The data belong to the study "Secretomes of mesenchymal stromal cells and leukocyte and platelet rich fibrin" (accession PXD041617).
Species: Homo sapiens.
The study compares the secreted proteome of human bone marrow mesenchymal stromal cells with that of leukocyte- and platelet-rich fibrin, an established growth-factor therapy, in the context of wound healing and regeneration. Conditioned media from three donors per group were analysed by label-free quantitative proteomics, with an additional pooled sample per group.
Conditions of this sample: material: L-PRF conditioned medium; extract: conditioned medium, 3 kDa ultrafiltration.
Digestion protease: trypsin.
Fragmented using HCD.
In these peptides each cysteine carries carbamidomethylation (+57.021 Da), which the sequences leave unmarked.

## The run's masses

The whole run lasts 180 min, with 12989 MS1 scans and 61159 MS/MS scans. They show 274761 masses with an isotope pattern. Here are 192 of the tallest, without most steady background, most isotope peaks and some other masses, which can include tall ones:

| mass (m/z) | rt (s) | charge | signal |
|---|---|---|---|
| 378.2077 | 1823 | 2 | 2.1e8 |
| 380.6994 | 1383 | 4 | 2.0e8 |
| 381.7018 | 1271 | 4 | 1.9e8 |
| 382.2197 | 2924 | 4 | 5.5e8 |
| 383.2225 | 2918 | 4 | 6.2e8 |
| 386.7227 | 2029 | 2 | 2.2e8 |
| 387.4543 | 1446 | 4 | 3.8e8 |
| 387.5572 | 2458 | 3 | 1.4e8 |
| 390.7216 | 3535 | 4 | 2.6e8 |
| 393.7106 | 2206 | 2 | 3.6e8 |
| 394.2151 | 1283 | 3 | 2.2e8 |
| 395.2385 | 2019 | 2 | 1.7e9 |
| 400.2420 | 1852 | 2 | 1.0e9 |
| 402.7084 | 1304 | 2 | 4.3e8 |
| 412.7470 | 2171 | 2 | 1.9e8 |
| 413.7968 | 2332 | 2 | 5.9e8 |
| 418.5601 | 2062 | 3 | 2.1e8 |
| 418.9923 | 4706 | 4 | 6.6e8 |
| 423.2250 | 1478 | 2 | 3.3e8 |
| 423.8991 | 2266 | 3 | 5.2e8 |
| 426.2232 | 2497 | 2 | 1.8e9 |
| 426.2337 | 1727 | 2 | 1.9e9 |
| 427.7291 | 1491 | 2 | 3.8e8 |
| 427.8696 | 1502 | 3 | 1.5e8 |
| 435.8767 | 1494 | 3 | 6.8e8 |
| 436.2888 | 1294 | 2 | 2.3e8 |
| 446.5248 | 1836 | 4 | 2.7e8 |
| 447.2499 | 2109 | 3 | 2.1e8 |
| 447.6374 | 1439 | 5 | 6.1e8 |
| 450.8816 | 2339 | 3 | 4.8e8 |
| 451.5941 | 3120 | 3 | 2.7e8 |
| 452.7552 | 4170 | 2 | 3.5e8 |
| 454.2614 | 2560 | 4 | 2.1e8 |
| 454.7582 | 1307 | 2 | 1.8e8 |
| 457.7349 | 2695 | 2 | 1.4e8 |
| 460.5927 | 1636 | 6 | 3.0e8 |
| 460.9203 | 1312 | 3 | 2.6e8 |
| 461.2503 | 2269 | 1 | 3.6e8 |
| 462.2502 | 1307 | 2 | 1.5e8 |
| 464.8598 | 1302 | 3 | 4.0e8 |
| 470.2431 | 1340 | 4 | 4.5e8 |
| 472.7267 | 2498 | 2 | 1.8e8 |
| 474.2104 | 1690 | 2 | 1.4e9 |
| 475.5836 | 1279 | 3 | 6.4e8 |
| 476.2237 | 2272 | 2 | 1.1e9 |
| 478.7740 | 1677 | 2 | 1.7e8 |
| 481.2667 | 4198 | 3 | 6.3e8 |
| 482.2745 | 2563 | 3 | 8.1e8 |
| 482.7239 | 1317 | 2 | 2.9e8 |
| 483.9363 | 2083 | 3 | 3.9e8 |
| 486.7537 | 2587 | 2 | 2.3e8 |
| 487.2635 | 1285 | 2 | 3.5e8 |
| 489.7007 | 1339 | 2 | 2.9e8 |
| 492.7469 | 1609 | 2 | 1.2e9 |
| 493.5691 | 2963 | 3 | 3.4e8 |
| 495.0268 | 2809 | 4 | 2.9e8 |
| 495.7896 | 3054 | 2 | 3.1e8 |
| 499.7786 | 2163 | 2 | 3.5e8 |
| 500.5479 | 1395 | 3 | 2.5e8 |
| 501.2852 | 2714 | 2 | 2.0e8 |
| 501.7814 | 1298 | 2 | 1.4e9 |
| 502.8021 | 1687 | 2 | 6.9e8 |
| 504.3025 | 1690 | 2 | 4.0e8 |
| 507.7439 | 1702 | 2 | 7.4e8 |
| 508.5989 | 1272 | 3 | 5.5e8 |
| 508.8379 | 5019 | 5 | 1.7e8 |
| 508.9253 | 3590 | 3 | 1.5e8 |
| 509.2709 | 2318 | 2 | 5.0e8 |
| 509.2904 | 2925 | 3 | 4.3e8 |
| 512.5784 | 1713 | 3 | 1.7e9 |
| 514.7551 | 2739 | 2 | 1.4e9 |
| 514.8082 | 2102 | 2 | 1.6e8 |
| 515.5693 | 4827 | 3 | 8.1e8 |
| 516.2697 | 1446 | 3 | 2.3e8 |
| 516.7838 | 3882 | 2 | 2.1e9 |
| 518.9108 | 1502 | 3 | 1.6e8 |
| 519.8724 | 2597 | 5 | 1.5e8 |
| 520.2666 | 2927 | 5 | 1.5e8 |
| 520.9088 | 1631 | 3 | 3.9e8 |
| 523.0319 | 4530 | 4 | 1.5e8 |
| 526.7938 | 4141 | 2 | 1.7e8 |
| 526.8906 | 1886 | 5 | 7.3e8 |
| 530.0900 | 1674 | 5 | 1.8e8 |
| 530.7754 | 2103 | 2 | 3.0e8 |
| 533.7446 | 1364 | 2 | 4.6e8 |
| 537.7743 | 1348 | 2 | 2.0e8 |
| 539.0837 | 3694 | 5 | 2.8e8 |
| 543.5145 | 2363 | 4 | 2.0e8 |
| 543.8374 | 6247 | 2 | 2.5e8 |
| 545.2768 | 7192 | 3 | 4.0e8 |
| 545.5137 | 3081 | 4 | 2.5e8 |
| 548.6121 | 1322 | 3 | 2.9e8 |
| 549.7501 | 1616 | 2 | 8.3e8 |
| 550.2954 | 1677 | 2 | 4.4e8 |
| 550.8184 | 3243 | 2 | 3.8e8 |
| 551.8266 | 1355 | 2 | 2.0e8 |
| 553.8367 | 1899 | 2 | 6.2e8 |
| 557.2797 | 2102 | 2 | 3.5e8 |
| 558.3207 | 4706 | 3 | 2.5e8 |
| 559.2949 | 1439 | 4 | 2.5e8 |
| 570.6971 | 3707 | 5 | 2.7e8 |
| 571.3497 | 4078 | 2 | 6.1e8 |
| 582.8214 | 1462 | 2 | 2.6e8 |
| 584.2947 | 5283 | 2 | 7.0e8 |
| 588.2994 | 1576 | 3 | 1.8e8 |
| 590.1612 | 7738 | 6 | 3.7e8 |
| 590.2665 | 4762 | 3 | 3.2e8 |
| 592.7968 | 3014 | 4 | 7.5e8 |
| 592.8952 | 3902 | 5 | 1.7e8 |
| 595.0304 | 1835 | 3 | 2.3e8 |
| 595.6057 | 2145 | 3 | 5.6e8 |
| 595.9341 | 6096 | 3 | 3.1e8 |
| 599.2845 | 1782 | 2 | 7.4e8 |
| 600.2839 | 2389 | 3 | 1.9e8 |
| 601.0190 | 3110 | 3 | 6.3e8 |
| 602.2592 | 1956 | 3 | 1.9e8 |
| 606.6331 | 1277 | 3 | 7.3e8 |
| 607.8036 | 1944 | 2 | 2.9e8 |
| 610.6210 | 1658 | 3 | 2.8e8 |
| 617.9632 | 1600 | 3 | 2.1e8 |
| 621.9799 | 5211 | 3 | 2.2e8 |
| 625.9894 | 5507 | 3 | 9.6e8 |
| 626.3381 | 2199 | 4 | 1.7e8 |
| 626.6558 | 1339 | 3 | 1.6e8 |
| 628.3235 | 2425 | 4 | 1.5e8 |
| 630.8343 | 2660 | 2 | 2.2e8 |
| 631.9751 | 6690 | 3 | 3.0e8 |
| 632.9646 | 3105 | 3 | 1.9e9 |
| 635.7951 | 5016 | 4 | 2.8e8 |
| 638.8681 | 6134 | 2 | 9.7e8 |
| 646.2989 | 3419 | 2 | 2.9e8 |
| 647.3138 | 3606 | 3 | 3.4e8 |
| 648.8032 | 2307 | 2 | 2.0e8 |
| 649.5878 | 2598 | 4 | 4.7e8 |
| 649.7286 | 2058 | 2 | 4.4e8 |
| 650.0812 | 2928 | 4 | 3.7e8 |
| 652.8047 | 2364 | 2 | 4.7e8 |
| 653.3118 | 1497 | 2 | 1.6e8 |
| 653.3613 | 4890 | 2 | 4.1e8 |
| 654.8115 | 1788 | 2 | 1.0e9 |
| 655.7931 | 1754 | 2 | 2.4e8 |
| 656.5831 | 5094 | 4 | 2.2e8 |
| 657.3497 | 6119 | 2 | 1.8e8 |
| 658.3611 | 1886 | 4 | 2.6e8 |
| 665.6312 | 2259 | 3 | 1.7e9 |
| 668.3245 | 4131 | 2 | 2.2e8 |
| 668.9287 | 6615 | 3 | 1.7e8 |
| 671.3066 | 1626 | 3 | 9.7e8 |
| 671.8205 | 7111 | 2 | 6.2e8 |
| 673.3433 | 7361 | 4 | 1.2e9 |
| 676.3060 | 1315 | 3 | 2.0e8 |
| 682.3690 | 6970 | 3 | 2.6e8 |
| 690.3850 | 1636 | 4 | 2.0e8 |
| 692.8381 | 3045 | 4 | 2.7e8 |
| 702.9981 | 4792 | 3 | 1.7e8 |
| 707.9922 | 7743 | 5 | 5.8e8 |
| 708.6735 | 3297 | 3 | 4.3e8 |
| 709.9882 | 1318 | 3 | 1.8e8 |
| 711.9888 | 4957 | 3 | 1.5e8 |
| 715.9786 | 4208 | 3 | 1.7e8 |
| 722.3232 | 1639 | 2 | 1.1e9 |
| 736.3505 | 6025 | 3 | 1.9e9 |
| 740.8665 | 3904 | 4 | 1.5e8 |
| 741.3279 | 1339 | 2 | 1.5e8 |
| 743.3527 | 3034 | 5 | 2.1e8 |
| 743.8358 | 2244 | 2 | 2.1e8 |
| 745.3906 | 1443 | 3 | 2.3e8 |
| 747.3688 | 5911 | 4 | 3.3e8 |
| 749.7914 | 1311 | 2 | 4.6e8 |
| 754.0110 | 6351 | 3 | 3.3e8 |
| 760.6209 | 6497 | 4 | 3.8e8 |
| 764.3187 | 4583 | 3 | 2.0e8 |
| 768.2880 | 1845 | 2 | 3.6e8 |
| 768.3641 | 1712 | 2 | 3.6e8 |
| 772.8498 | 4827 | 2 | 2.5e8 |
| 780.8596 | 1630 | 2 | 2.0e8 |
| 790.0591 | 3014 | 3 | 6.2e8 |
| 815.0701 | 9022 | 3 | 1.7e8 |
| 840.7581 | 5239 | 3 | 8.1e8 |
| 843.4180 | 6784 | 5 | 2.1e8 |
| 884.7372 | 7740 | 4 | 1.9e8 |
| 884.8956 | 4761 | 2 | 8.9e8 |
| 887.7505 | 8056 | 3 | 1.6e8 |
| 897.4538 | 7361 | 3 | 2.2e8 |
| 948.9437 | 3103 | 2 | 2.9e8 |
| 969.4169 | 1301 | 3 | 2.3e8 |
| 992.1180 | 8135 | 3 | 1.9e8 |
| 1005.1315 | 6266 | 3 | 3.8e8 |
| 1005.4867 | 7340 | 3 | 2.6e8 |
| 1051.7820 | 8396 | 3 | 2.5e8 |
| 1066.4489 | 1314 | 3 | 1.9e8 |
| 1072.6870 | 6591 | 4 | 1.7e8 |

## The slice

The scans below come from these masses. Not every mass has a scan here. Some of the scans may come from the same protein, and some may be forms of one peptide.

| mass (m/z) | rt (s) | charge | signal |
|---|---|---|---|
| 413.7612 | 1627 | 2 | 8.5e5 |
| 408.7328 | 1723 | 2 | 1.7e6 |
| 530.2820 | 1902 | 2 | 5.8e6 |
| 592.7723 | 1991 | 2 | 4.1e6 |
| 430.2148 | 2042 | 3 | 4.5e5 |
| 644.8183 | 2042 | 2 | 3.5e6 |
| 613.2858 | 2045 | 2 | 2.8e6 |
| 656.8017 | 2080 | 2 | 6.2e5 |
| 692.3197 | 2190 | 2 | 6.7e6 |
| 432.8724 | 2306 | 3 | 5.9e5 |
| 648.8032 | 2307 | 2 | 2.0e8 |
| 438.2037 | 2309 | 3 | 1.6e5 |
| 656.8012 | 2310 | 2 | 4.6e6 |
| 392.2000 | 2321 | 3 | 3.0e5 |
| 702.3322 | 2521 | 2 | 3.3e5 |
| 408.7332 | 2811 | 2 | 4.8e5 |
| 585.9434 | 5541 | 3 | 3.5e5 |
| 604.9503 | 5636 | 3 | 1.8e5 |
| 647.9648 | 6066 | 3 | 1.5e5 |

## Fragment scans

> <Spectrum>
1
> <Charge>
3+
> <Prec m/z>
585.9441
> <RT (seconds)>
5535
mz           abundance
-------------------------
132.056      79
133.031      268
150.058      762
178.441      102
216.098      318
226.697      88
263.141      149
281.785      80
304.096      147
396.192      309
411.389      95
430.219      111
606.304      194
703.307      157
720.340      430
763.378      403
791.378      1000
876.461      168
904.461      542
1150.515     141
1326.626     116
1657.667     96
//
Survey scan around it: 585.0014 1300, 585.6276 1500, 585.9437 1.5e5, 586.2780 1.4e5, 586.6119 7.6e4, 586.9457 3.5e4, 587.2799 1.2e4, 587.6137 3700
Fragment annotation: {"y1": 150.058, "y2": 263.141, "b6": 606.304, "b7": 720.340, "b8": 791.378, "b8++": 396.192, "b9": 904.461, "b7-NH3": 703.307, "a8": 763.378, "a9": 876.461, "internal-SQ": 216.098, "internal-MDG": 304.096}
Proposed sequence: YRGTAGNALMDGASQLM, 90%

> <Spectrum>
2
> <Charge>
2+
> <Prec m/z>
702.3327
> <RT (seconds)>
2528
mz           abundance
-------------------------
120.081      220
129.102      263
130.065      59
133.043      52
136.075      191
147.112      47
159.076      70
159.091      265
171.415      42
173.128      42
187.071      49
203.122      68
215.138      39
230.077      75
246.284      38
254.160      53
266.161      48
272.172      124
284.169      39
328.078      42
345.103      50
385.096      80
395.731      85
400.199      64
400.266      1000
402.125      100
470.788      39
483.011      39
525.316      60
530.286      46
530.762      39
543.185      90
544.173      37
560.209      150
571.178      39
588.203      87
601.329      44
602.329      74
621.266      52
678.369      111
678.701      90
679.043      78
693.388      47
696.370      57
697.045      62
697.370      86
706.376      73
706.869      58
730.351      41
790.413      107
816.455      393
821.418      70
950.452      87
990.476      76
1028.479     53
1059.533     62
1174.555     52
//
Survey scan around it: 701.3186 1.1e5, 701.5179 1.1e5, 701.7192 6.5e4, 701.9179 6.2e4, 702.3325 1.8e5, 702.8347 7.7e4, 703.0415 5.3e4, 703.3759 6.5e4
Fragment annotation: {"y1": 147.112, "y3": 400.266, "y5": 602.329, "y7": 816.455, "y9++": 530.286, "b2": 230.077, "b3": 345.103, "b4": 402.125, "b5": 588.203, "y1-H2O": 129.102, "b3-NH3": 328.078, "b4-NH3": 385.096, "b5-NH3": 571.178, "a5": 560.209, "internal-LT": 215.138, "internal-PR": 254.160, "imm(W)": 159.091}
Proposed sequence: DNDGWLTSDPRK, 99%

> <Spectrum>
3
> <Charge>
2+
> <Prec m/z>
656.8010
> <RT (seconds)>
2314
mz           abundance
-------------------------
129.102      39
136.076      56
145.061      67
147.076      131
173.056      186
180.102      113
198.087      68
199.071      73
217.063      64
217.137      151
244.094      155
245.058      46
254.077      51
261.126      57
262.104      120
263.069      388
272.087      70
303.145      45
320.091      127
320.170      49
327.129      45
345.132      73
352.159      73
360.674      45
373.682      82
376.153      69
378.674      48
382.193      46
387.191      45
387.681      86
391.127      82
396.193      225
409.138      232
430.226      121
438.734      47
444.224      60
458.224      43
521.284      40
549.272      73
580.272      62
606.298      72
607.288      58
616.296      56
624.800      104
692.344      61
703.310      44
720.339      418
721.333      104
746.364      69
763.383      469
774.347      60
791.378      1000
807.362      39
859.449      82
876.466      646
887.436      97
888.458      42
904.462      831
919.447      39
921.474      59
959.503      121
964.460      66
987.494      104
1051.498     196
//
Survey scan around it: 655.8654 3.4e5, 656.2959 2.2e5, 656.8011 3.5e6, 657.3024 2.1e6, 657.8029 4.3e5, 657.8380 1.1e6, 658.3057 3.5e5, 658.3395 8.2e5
Against scan 1, the neutral mass is about 443.22 Da lighter. Recurring here: that scan's b6, b7, b8, b8++ and b9.
Fragment annotation: {"y2": 147.076, "y3": 262.104, "y4": 409.138, "b2": 320.170, "b5": 549.272, "b6": 606.298, "b7": 720.339, "b7++": 360.674, "b8": 791.378, "b8++": 396.193, "b9": 904.462, "b10": 1051.498, "y3-H2O": 244.094, "y4-H2O": 391.127, "y5-CH4SO": 458.224, "b2-NH3": 303.145, "b7-NH3": 703.310, "b7-NH3++": 352.159, "b8-NH3": 774.347, "b8-H2O++": 387.191, "b8-NH3++": 387.681, "b9-NH3": 887.436, "b9-NH3++": 444.224, "b10-CH4SO": 987.494, "a5": 521.284, "a7": 692.344, "a8": 763.383, "a9": 876.466, "prec-CH4SO++": 624.800, "internal-DG-CO": 145.061, "internal-DG": 173.056, "internal-LM(+15.99)": 261.126, "internal-M(+15.99)D": 263.069, "internal-M(+15.99)DG": 320.091, "internal-LM(+15.99)D": 376.153, "imm(Y)": 136.076}
Proposed sequence: YRGTAGNALM(+15.99)DGA, 99%

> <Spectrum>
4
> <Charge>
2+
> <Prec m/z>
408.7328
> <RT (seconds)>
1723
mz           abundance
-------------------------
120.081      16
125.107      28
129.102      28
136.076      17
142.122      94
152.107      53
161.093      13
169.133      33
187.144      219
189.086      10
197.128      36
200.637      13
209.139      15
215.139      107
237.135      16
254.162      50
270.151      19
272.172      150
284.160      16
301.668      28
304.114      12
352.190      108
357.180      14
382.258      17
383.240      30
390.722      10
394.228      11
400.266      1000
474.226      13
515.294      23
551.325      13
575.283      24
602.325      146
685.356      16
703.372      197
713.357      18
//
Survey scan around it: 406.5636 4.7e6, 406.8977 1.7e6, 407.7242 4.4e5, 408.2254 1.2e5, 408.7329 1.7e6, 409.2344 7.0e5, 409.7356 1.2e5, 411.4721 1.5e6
Fragment annotation: {"y3": 400.266, "y4": 515.294, "y5": 602.325, "y5++": 301.668, "y6": 703.372, "y6++": 352.190, "b2": 215.139, "y1-H2O": 129.102, "y3-H2O": 382.258, "y3-NH3": 383.240, "y6-H2O": 685.356, "b2-H2O": 197.128, "b3-H2O": 284.160, "a2": 187.144, "internal-TS-CO": 161.093, "internal-TS": 189.086, "internal-PR": 254.162, "internal-TSD": 304.114}
Proposed sequence: LTSDPRK, 98%

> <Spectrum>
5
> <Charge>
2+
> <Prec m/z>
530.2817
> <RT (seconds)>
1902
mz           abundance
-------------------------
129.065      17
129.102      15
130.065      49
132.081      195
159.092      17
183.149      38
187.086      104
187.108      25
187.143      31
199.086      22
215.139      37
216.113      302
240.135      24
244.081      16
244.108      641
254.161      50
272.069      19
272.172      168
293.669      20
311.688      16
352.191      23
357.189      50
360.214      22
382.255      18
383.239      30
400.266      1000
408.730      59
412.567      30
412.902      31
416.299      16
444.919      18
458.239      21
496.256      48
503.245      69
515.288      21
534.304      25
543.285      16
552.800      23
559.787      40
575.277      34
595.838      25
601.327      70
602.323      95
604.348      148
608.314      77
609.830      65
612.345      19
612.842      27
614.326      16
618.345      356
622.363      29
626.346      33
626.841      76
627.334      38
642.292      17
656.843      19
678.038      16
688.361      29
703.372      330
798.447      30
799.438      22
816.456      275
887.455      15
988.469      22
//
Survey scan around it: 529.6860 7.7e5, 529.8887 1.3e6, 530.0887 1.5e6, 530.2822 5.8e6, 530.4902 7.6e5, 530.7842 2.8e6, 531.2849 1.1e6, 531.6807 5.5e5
Against scan 4, this peptide measures about 243.10 Da heavier. The peaks in common include scan 4's y3, y4, y5, y6 and y6++. Shifted by that mass: scan 4's b2 to 458.239 (b4 here).
Fragment annotation: {"y3": 400.266, "y4": 515.288, "y5": 602.323, "y6": 703.372, "y6++": 352.191, "y7": 816.456, "y7++": 408.730, "b2": 244.108, "b3": 357.189, "b4": 458.239, "y1-H2O": 129.102, "y3-H2O": 382.255, "y3-NH3": 383.239, "y7-H2O": 798.447, "y7-NH3": 799.438, "b6-H2O": 642.292, "a2": 216.113, "internal-LT-CO": 187.143, "internal-LT": 215.139, "internal-PR": 254.161, "imm(W)": 159.092}
Proposed sequence: GWLTSDPRK, 99%

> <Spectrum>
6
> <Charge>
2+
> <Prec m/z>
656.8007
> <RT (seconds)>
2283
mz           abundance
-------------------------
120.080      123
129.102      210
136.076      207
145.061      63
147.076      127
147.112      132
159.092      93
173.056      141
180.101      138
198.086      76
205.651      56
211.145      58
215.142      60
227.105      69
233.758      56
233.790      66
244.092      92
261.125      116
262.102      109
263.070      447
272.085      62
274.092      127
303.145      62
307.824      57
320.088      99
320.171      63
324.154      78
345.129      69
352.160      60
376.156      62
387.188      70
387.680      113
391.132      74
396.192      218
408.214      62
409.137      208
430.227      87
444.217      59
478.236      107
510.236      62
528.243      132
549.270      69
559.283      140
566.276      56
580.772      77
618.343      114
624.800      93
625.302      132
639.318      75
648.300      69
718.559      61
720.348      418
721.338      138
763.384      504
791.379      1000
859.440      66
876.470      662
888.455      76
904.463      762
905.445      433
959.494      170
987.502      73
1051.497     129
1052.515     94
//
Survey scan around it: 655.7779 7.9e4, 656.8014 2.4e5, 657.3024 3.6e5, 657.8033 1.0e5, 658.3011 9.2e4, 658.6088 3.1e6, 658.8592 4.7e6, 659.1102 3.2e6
The same precursor as scan 3. Shared peaks include that scan's b7, b8, b8++, b9, b10, y2, y3 and y4.
Fragment annotation: {"y2": 147.076, "y3": 262.102, "y4": 409.137, "b2": 320.171, "b4": 478.236, "b7": 720.348, "b8": 791.379, "b8++": 396.192, "b9": 904.463, "b10": 1051.497, "y3-H2O": 244.092, "y4-H2O": 391.132, "b2-NH3": 303.145, "b7-NH3++": 352.160, "b8-H2O++": 387.188, "b8-NH3++": 387.680, "b9-NH3++": 444.217, "b10-CH4SO": 987.502, "a8": 763.384, "a9": 876.470, "prec-CH4SO++": 624.800, "internal-DG-CO": 145.061, "internal-DG": 173.056, "internal-LM(+15.99)": 261.125, "internal-M(+15.99)D": 263.070, "internal-M(+15.99)DG": 320.088, "internal-LM(+15.99)D": 376.156, "imm(Y)": 136.076, "prec-CH4SO++ isotope": 625.302}
Proposed sequence: YRGTAGNALM(+15.99)DGA, 99%

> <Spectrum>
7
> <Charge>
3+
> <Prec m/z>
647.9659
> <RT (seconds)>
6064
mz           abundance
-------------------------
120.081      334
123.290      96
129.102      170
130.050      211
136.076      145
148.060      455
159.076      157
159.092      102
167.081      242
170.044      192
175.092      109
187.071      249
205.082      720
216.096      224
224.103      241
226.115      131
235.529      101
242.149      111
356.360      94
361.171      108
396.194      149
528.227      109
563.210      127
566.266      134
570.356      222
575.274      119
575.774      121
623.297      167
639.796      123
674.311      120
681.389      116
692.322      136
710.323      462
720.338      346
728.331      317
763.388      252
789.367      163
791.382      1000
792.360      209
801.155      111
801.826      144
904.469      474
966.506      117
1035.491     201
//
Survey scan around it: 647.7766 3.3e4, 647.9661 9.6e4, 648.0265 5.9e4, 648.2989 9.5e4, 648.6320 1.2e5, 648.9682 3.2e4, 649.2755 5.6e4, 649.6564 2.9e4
Compared with scan 1, the neutral mass is about 186.07 Da heavier. Recurring here: that scan's b7, b8, b8++ and b9.
Fragment annotation: {"y1": 148.060, "y2": 205.082, "y8": 792.360, "b7": 720.338, "b8": 791.382, "b8++": 396.194, "b9": 904.469, "b10": 1035.491, "b11++": 575.774, "b13++": 639.796, "y1-H2O": 130.050, "y2-H2O": 187.071, "b14-H2O++": 674.311, "a8": 763.388, "internal-GT": 159.076, "internal-QL": 242.149, "imm(Y)": 136.076}
Proposed sequence: YRGTAGNALMDGASQLMGE, 90%

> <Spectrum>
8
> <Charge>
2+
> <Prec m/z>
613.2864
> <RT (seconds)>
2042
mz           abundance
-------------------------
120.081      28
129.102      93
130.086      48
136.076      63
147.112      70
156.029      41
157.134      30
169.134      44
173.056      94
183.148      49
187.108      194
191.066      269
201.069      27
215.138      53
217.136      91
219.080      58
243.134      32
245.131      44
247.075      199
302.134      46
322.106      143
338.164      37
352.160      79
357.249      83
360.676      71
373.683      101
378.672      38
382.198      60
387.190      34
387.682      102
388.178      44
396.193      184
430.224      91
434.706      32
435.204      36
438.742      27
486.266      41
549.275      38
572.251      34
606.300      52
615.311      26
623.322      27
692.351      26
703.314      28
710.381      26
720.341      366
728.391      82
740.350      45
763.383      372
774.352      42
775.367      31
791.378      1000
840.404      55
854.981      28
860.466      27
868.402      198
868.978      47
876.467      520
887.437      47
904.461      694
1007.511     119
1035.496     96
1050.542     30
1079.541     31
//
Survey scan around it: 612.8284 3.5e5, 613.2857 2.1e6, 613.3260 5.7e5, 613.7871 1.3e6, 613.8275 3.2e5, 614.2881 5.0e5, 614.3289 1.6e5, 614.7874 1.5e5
Relative to scan 1, this peptide measures about 530.25 Da lighter. The peaks in common include that scan's b6, b7, b8, b8++ and b9.
Fragment annotation: {"y2": 191.066, "y3": 322.106, "b5": 549.275, "b6": 606.300, "b7": 720.341, "b7++": 360.676, "b8": 791.378, "b8++": 396.193, "b9": 904.461, "b10": 1035.496, "y2-H2O": 173.056, "b7-NH3": 703.314, "b7-NH3++": 352.160, "b8-NH3": 774.352, "b8-H2O++": 387.190, "b8-NH3++": 387.682, "b9-NH3": 887.437, "a7": 692.351, "a8": 763.383, "a9": 876.467, "a10": 1007.511, "internal-LM-CO": 217.136, "internal-MD-CO": 219.080, "internal-LM": 245.131, "internal-MD": 247.075, "imm(Y)": 136.076}
Proposed sequence: YRGTAGNALMDG, 99%

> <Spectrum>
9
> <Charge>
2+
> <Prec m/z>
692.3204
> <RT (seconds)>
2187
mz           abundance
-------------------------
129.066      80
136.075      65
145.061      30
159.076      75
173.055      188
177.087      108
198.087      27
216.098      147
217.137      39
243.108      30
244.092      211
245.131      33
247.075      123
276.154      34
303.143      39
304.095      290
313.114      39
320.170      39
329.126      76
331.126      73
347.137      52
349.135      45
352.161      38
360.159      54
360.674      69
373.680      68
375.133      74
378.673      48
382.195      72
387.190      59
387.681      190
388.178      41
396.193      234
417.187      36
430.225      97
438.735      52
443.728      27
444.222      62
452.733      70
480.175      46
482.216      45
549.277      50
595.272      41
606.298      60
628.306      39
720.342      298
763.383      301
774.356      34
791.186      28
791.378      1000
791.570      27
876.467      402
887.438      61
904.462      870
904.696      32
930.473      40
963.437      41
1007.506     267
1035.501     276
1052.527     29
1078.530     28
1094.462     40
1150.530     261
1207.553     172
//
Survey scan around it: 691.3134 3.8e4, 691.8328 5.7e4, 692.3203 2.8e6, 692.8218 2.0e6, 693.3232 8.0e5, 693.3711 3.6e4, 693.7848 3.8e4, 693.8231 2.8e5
Against scan 8, this peptide measures about 158.07 Da heavier. Shared peaks include that scan's b5, b6, b7, b7++, b8, b8++, b9 and b10. Shifted by that mass: scan 8's y2 to 349.135 (y4 here), y3 to 480.175 (y5 here).
Fragment annotation: {"y2": 177.087, "y4": 349.135, "y5": 480.175, "b2": 320.170, "b5": 549.277, "b6": 606.298, "b7": 720.342, "b7++": 360.674, "b8": 791.378, "b8++": 396.193, "b9": 904.462, "b9++": 452.733, "b10": 1035.501, "b11": 1150.530, "b12": 1207.553, "y2-H2O": 159.076, "y3-H2O": 216.098, "y4-H2O": 331.126, "b2-NH3": 303.143, "b7-NH3++": 352.161, "b8-NH3": 774.356, "b8-H2O++": 387.190, "b8-NH3++": 387.681, "b9-NH3": 887.438, "b9-H2O++": 443.728, "b9-NH3++": 444.222, "b12-H2O++": 595.272, "a8": 763.383, "a9": 876.467, "a10": 1007.506, "internal-AG": 129.066, "internal-DG-CO": 145.061, "internal-DG": 173.055, "internal-LM-CO": 217.137, "internal-AGN": 243.108, "internal-DGA": 244.092, "internal-LM": 245.131, "internal-MD": 247.075, "internal-MDG": 304.095, "internal-LMD": 360.159, "internal-MDGA": 375.133, "imm(Y)": 136.075}
Proposed sequence: YRGTAGNALMDGAS, 99%

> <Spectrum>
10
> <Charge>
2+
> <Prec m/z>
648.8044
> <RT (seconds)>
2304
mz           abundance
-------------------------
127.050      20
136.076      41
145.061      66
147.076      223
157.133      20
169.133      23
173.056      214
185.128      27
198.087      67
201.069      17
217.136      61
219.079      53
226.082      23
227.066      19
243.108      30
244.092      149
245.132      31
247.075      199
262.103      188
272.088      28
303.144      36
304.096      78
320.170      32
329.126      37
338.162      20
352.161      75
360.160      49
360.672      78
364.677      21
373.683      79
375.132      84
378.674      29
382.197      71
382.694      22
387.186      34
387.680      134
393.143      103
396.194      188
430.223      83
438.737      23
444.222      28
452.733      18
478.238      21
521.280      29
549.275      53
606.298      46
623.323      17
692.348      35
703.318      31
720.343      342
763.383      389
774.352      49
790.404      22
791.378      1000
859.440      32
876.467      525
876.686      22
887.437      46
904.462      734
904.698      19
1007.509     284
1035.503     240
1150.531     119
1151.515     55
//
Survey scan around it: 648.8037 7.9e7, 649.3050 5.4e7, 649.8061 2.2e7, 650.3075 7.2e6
Relative to scan 6, this peptide measures about 15.99 Da lighter. Shared peaks include scan 6's b2, b4, b7, b8, b8++, b9, y2 and y3. Moved by the same mass: that scan's b10 to 1035.503, y4 to 393.143.
Fragment annotation: {"y2": 147.076, "y3": 262.103, "y4": 393.143, "b2": 320.170, "b4": 478.238, "b5": 549.275, "b6": 606.298, "b7": 720.343, "b7++": 360.672, "b8": 791.378, "b8++": 396.194, "b9": 904.462, "b9++": 452.733, "b10": 1035.503, "b11": 1150.531, "y3-H2O": 244.092, "y4-H2O": 375.132, "b2-NH3": 303.144, "b7-NH3": 703.318, "b7-NH3++": 352.161, "b8-NH3": 774.352, "b8-H2O++": 387.186, "b8-NH3++": 387.680, "b9-NH3": 887.437, "b9-NH3++": 444.222, "a5": 521.280, "a7": 692.348, "a8": 763.383, "a9": 876.467, "a10": 1007.509, "internal-DG-CO": 145.061, "internal-AL-CO": 157.133, "internal-DG": 173.056, "internal-AL": 185.128, "internal-LM-CO": 217.136, "internal-MD-CO": 219.079, "internal-AGN": 243.108, "internal-LM": 245.132, "internal-MD": 247.075, "internal-MDG": 304.096, "internal-LMD": 360.160, "imm(Y)": 136.076}
Proposed sequence: YRGTAGNALMDGA, 99%

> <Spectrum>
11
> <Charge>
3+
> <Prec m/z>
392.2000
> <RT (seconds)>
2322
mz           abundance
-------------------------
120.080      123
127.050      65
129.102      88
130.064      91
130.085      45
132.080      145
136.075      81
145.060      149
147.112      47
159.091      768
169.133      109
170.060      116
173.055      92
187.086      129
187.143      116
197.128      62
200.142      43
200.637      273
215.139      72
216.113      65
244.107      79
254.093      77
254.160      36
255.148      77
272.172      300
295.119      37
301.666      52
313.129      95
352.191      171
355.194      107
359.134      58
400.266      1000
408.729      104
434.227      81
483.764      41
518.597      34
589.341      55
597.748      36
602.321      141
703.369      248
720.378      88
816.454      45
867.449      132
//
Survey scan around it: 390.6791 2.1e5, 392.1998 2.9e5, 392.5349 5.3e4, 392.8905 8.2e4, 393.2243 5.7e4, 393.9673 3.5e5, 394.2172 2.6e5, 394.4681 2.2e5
Against scan 5, the neutral mass is about 115.03 Da heavier. Shared peaks include that scan's y3, y5, y6, y6++, y7 and y7++. Shifted by that mass: that scan's b2 to 359.134 (b3 here).
Fragment annotation: {"y1": 147.112, "y3": 400.266, "y3++": 200.637, "y5": 602.321, "y5++": 301.666, "y6": 703.369, "y6++": 352.191, "y7": 816.454, "y7++": 408.729, "b2": 173.055, "b3": 359.134, "y1-H2O": 129.102, "y1-NH3": 130.085, "a2": 145.060, "internal-LT-CO": 187.143, "internal-LT-H2O": 197.128, "internal-LT": 215.139, "internal-GW-CO": 216.113, "internal-GW": 244.107, "internal-PR": 254.160, "imm(W)": 159.091}
Proposed sequence: DGWLTSDPRK, 99%

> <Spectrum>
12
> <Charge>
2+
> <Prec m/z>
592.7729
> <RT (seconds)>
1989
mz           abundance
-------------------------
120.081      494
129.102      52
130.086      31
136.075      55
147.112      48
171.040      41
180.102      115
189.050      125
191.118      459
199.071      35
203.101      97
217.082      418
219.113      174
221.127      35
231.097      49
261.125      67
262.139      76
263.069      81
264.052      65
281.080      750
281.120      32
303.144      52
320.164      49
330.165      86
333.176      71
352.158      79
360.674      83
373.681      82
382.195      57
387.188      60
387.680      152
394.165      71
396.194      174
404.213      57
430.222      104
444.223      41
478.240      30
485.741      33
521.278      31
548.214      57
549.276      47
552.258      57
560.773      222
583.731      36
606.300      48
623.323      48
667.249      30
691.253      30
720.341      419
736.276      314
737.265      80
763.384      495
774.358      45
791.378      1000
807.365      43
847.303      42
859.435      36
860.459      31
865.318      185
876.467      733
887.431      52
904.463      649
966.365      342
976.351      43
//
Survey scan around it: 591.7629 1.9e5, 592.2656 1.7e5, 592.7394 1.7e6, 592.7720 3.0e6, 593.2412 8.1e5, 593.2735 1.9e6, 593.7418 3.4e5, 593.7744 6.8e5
Against scan 6, this peptide measures about 128.06 Da lighter. Recurring here: scan 6's b4, b7, b8, b8++ and b9. Shifted by that mass: scan 6's y4 to 281.080 (y2 here).
Fragment annotation: {"y2": 281.080, "y3": 394.165, "b4": 478.240, "b5": 549.276, "b6": 606.300, "b7": 720.341, "b7++": 360.674, "b8": 791.378, "b8++": 396.194, "b9": 904.463, "y2-CH4SO": 217.082, "y2-H2O": 263.069, "y3-CH4SO": 330.165, "b2-NH3": 303.144, "b7-NH3++": 352.158, "b8-NH3": 774.358, "b8-H2O++": 387.188, "b8-NH3++": 387.680, "b9-NH3": 887.431, "b9-NH3++": 444.223, "a5": 521.278, "a8": 763.384, "a9": 876.467, "prec-CH4SO++": 560.773, "internal-LM(+15.99)": 261.125, "imm(Y)": 136.075}
Proposed sequence: YRGTAGNALM(+15.99)D, 99%

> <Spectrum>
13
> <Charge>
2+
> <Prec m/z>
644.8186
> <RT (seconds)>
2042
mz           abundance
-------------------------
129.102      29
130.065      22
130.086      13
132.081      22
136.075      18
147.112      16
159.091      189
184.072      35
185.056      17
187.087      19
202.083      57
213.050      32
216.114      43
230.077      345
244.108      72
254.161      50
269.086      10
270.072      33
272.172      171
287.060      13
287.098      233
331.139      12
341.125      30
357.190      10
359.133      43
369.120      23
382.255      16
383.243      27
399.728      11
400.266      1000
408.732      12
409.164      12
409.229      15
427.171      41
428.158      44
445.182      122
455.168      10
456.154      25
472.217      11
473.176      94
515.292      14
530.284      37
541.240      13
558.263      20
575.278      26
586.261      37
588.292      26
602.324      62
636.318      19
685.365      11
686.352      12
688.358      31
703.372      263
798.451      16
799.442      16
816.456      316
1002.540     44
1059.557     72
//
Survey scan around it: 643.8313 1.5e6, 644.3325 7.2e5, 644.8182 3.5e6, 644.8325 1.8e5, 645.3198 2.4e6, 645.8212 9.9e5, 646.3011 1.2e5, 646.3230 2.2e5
Compared with scan 11, this peptide measures about 114.04 Da heavier. The peaks in common include that scan's y1, y3, y5, y6, y7 and y7++. Moved by the same mass: that scan's b2 to 287.098 (b3 here), b3 to 473.176 (b4 here).
Fragment annotation: {"y1": 147.112, "y3": 400.266, "y4": 515.292, "y5": 602.324, "y6": 703.372, "y7": 816.456, "y7++": 408.732, "y8": 1002.540, "y9": 1059.557, "y9++": 530.284, "b2": 230.077, "b3": 287.098, "b4": 473.176, "b5": 586.261, "y1-H2O": 129.102, "y1-NH3": 130.086, "y3-H2O": 382.255, "y3-NH3": 383.243, "y6-H2O": 685.365, "y6-NH3": 686.352, "y7-H2O": 798.451, "y7-H2O++": 399.728, "b2-NH3": 213.050, "b3-H2O": 269.086, "b3-NH3": 270.072, "b4-H2O": 455.168, "b4-NH3": 456.154, "a2": 202.083, "a4": 445.182, "a5": 558.263, "internal-GW-CO": 216.114, "internal-GW": 244.108, "internal-PR": 254.161, "internal-GWL": 357.190, "internal-DGW": 359.133, "internal-DGWL": 472.217, "imm(W)": 159.091}
Proposed sequence: NDGWLTSDPRK, 99%

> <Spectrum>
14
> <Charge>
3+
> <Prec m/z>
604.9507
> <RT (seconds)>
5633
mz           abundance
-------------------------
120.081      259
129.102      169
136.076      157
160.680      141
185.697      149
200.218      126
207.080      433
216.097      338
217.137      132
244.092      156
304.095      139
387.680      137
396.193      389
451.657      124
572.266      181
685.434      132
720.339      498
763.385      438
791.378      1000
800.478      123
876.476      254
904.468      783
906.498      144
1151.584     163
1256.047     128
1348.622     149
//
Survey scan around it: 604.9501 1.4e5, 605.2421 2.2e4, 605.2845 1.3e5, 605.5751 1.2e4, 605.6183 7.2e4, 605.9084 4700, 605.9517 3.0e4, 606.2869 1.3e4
Relative to scan 1, this peptide measures about 57.02 Da heavier. Recurring here: scan 1's b7, b8, b8++ and b9. Shifted by that mass: scan 1's y1 to 207.080 (y2 here).
Fragment annotation: {"y2": 207.080, "b7": 720.339, "b8": 791.378, "b8++": 396.193, "b9": 904.468, "b8-NH3++": 387.680, "a8": 763.385, "internal-SQ": 216.097, "internal-DGA": 244.092, "internal-MDG": 304.095, "imm(Y)": 136.076}
Proposed sequence: YRGTAGNALMDGASQLMG, 60%

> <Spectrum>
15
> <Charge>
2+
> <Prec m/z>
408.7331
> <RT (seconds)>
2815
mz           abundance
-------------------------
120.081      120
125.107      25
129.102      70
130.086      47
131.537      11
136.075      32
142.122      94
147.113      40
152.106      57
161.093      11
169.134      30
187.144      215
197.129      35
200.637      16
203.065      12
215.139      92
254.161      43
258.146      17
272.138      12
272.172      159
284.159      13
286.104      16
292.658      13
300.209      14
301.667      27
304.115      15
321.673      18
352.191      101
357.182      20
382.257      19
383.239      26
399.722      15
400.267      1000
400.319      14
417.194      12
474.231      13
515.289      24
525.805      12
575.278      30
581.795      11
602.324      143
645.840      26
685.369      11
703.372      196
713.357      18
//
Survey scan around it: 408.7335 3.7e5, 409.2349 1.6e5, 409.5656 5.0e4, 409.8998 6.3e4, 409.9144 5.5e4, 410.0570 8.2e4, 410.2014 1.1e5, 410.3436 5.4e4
The same precursor as scan 4, but 18 min later. Recurring here: that scan's b2, y3, y4, y5, y5++, y6 and y6++.
Fragment annotation: {"y1": 147.113, "y3": 400.267, "y4": 515.289, "y4++": 258.146, "y5": 602.324, "y5++": 301.667, "y6": 703.372, "y6++": 352.191, "b2": 215.139, "b4": 417.194, "y1-H2O": 129.102, "y1-NH3": 130.086, "y3-H2O": 382.257, "y3-NH3": 383.239, "y5-H2O++": 292.658, "y6-H2O": 685.369, "b2-H2O": 197.129, "b3-H2O": 284.159, "a2": 187.144, "prec-H2O++": 399.722, "internal-SD": 203.065, "internal-PR": 254.161, "internal-TSD-H2O": 286.104, "internal-TSD": 304.115}
Proposed sequence: LTSDPRK, 99%

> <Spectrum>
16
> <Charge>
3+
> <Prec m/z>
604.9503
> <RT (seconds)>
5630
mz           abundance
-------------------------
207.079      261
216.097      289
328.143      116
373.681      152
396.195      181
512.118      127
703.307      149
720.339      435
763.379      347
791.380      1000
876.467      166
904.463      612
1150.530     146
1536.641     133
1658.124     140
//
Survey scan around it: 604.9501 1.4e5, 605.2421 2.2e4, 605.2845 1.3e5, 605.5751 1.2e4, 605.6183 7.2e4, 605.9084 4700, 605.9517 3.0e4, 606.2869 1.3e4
Against scan 1, this peptide measures about 57.02 Da heavier. Recurring here: scan 1's b7, b8, b8++ and b9. Moved by the same mass: that scan's y1 to 207.079 (y2 here).
Fragment annotation: {"y2": 207.079, "b7": 720.339, "b8": 791.380, "b8++": 396.195, "b9": 904.463, "b11": 1150.530, "b7-NH3": 703.307, "a8": 763.379, "a9": 876.467, "internal-SQ": 216.097}
Proposed sequence: YRGTAGNALMDGASQLMG, 90%

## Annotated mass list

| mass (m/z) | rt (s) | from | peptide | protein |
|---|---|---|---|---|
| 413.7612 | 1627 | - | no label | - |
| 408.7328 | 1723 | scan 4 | LTSDPRK | FGB |
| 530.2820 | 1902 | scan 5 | GWLTSDPRK | FGB |
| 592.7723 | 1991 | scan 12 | YRGTAGNALM(+15.99)D | FGB |
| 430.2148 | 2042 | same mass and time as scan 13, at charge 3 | NDGWLTSDPRK | FGB |
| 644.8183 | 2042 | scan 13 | NDGWLTSDPRK | FGB |
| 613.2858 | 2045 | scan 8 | YRGTAGNALMDG | FGB |
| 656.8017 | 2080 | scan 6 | YRGTAGNALM(+15.99)DGA | FGB |
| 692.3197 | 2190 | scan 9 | YRGTAGNALMDGAS | FGB |
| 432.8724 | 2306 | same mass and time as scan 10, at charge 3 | YRGTAGNALMDGA | FGB |
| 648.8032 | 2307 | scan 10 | YRGTAGNALMDGA | FGB |
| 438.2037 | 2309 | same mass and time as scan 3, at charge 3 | YRGTAGNALM(+15.99)DGA | FGB |
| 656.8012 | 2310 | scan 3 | YRGTAGNALM(+15.99)DGA | FGB |
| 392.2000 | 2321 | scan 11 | DGWLTSDPRK | FGB |
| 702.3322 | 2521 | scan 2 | DNDGWLTSDPRK | FGB |
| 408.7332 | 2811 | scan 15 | LTSDPRK | FGB |
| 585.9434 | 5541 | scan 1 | YRGTAGNALMDGASQLM | FGB |
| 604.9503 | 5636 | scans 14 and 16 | YRGTAGNALMDGASQLMG | FGB |
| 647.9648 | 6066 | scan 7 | YRGTAGNALMDGASQLMGE | FGB |

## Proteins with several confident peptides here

- Scans 1, 2, 3, 4, 5, 6, 7, 8, 9, 10, 11, 12, 13, 15 and 16: 12 peptides of Fibrinogen beta chain (FGB, P02675). These scans cover residues 375-393 and 411-422 of its 491 residues. Scan 14 may belong here too.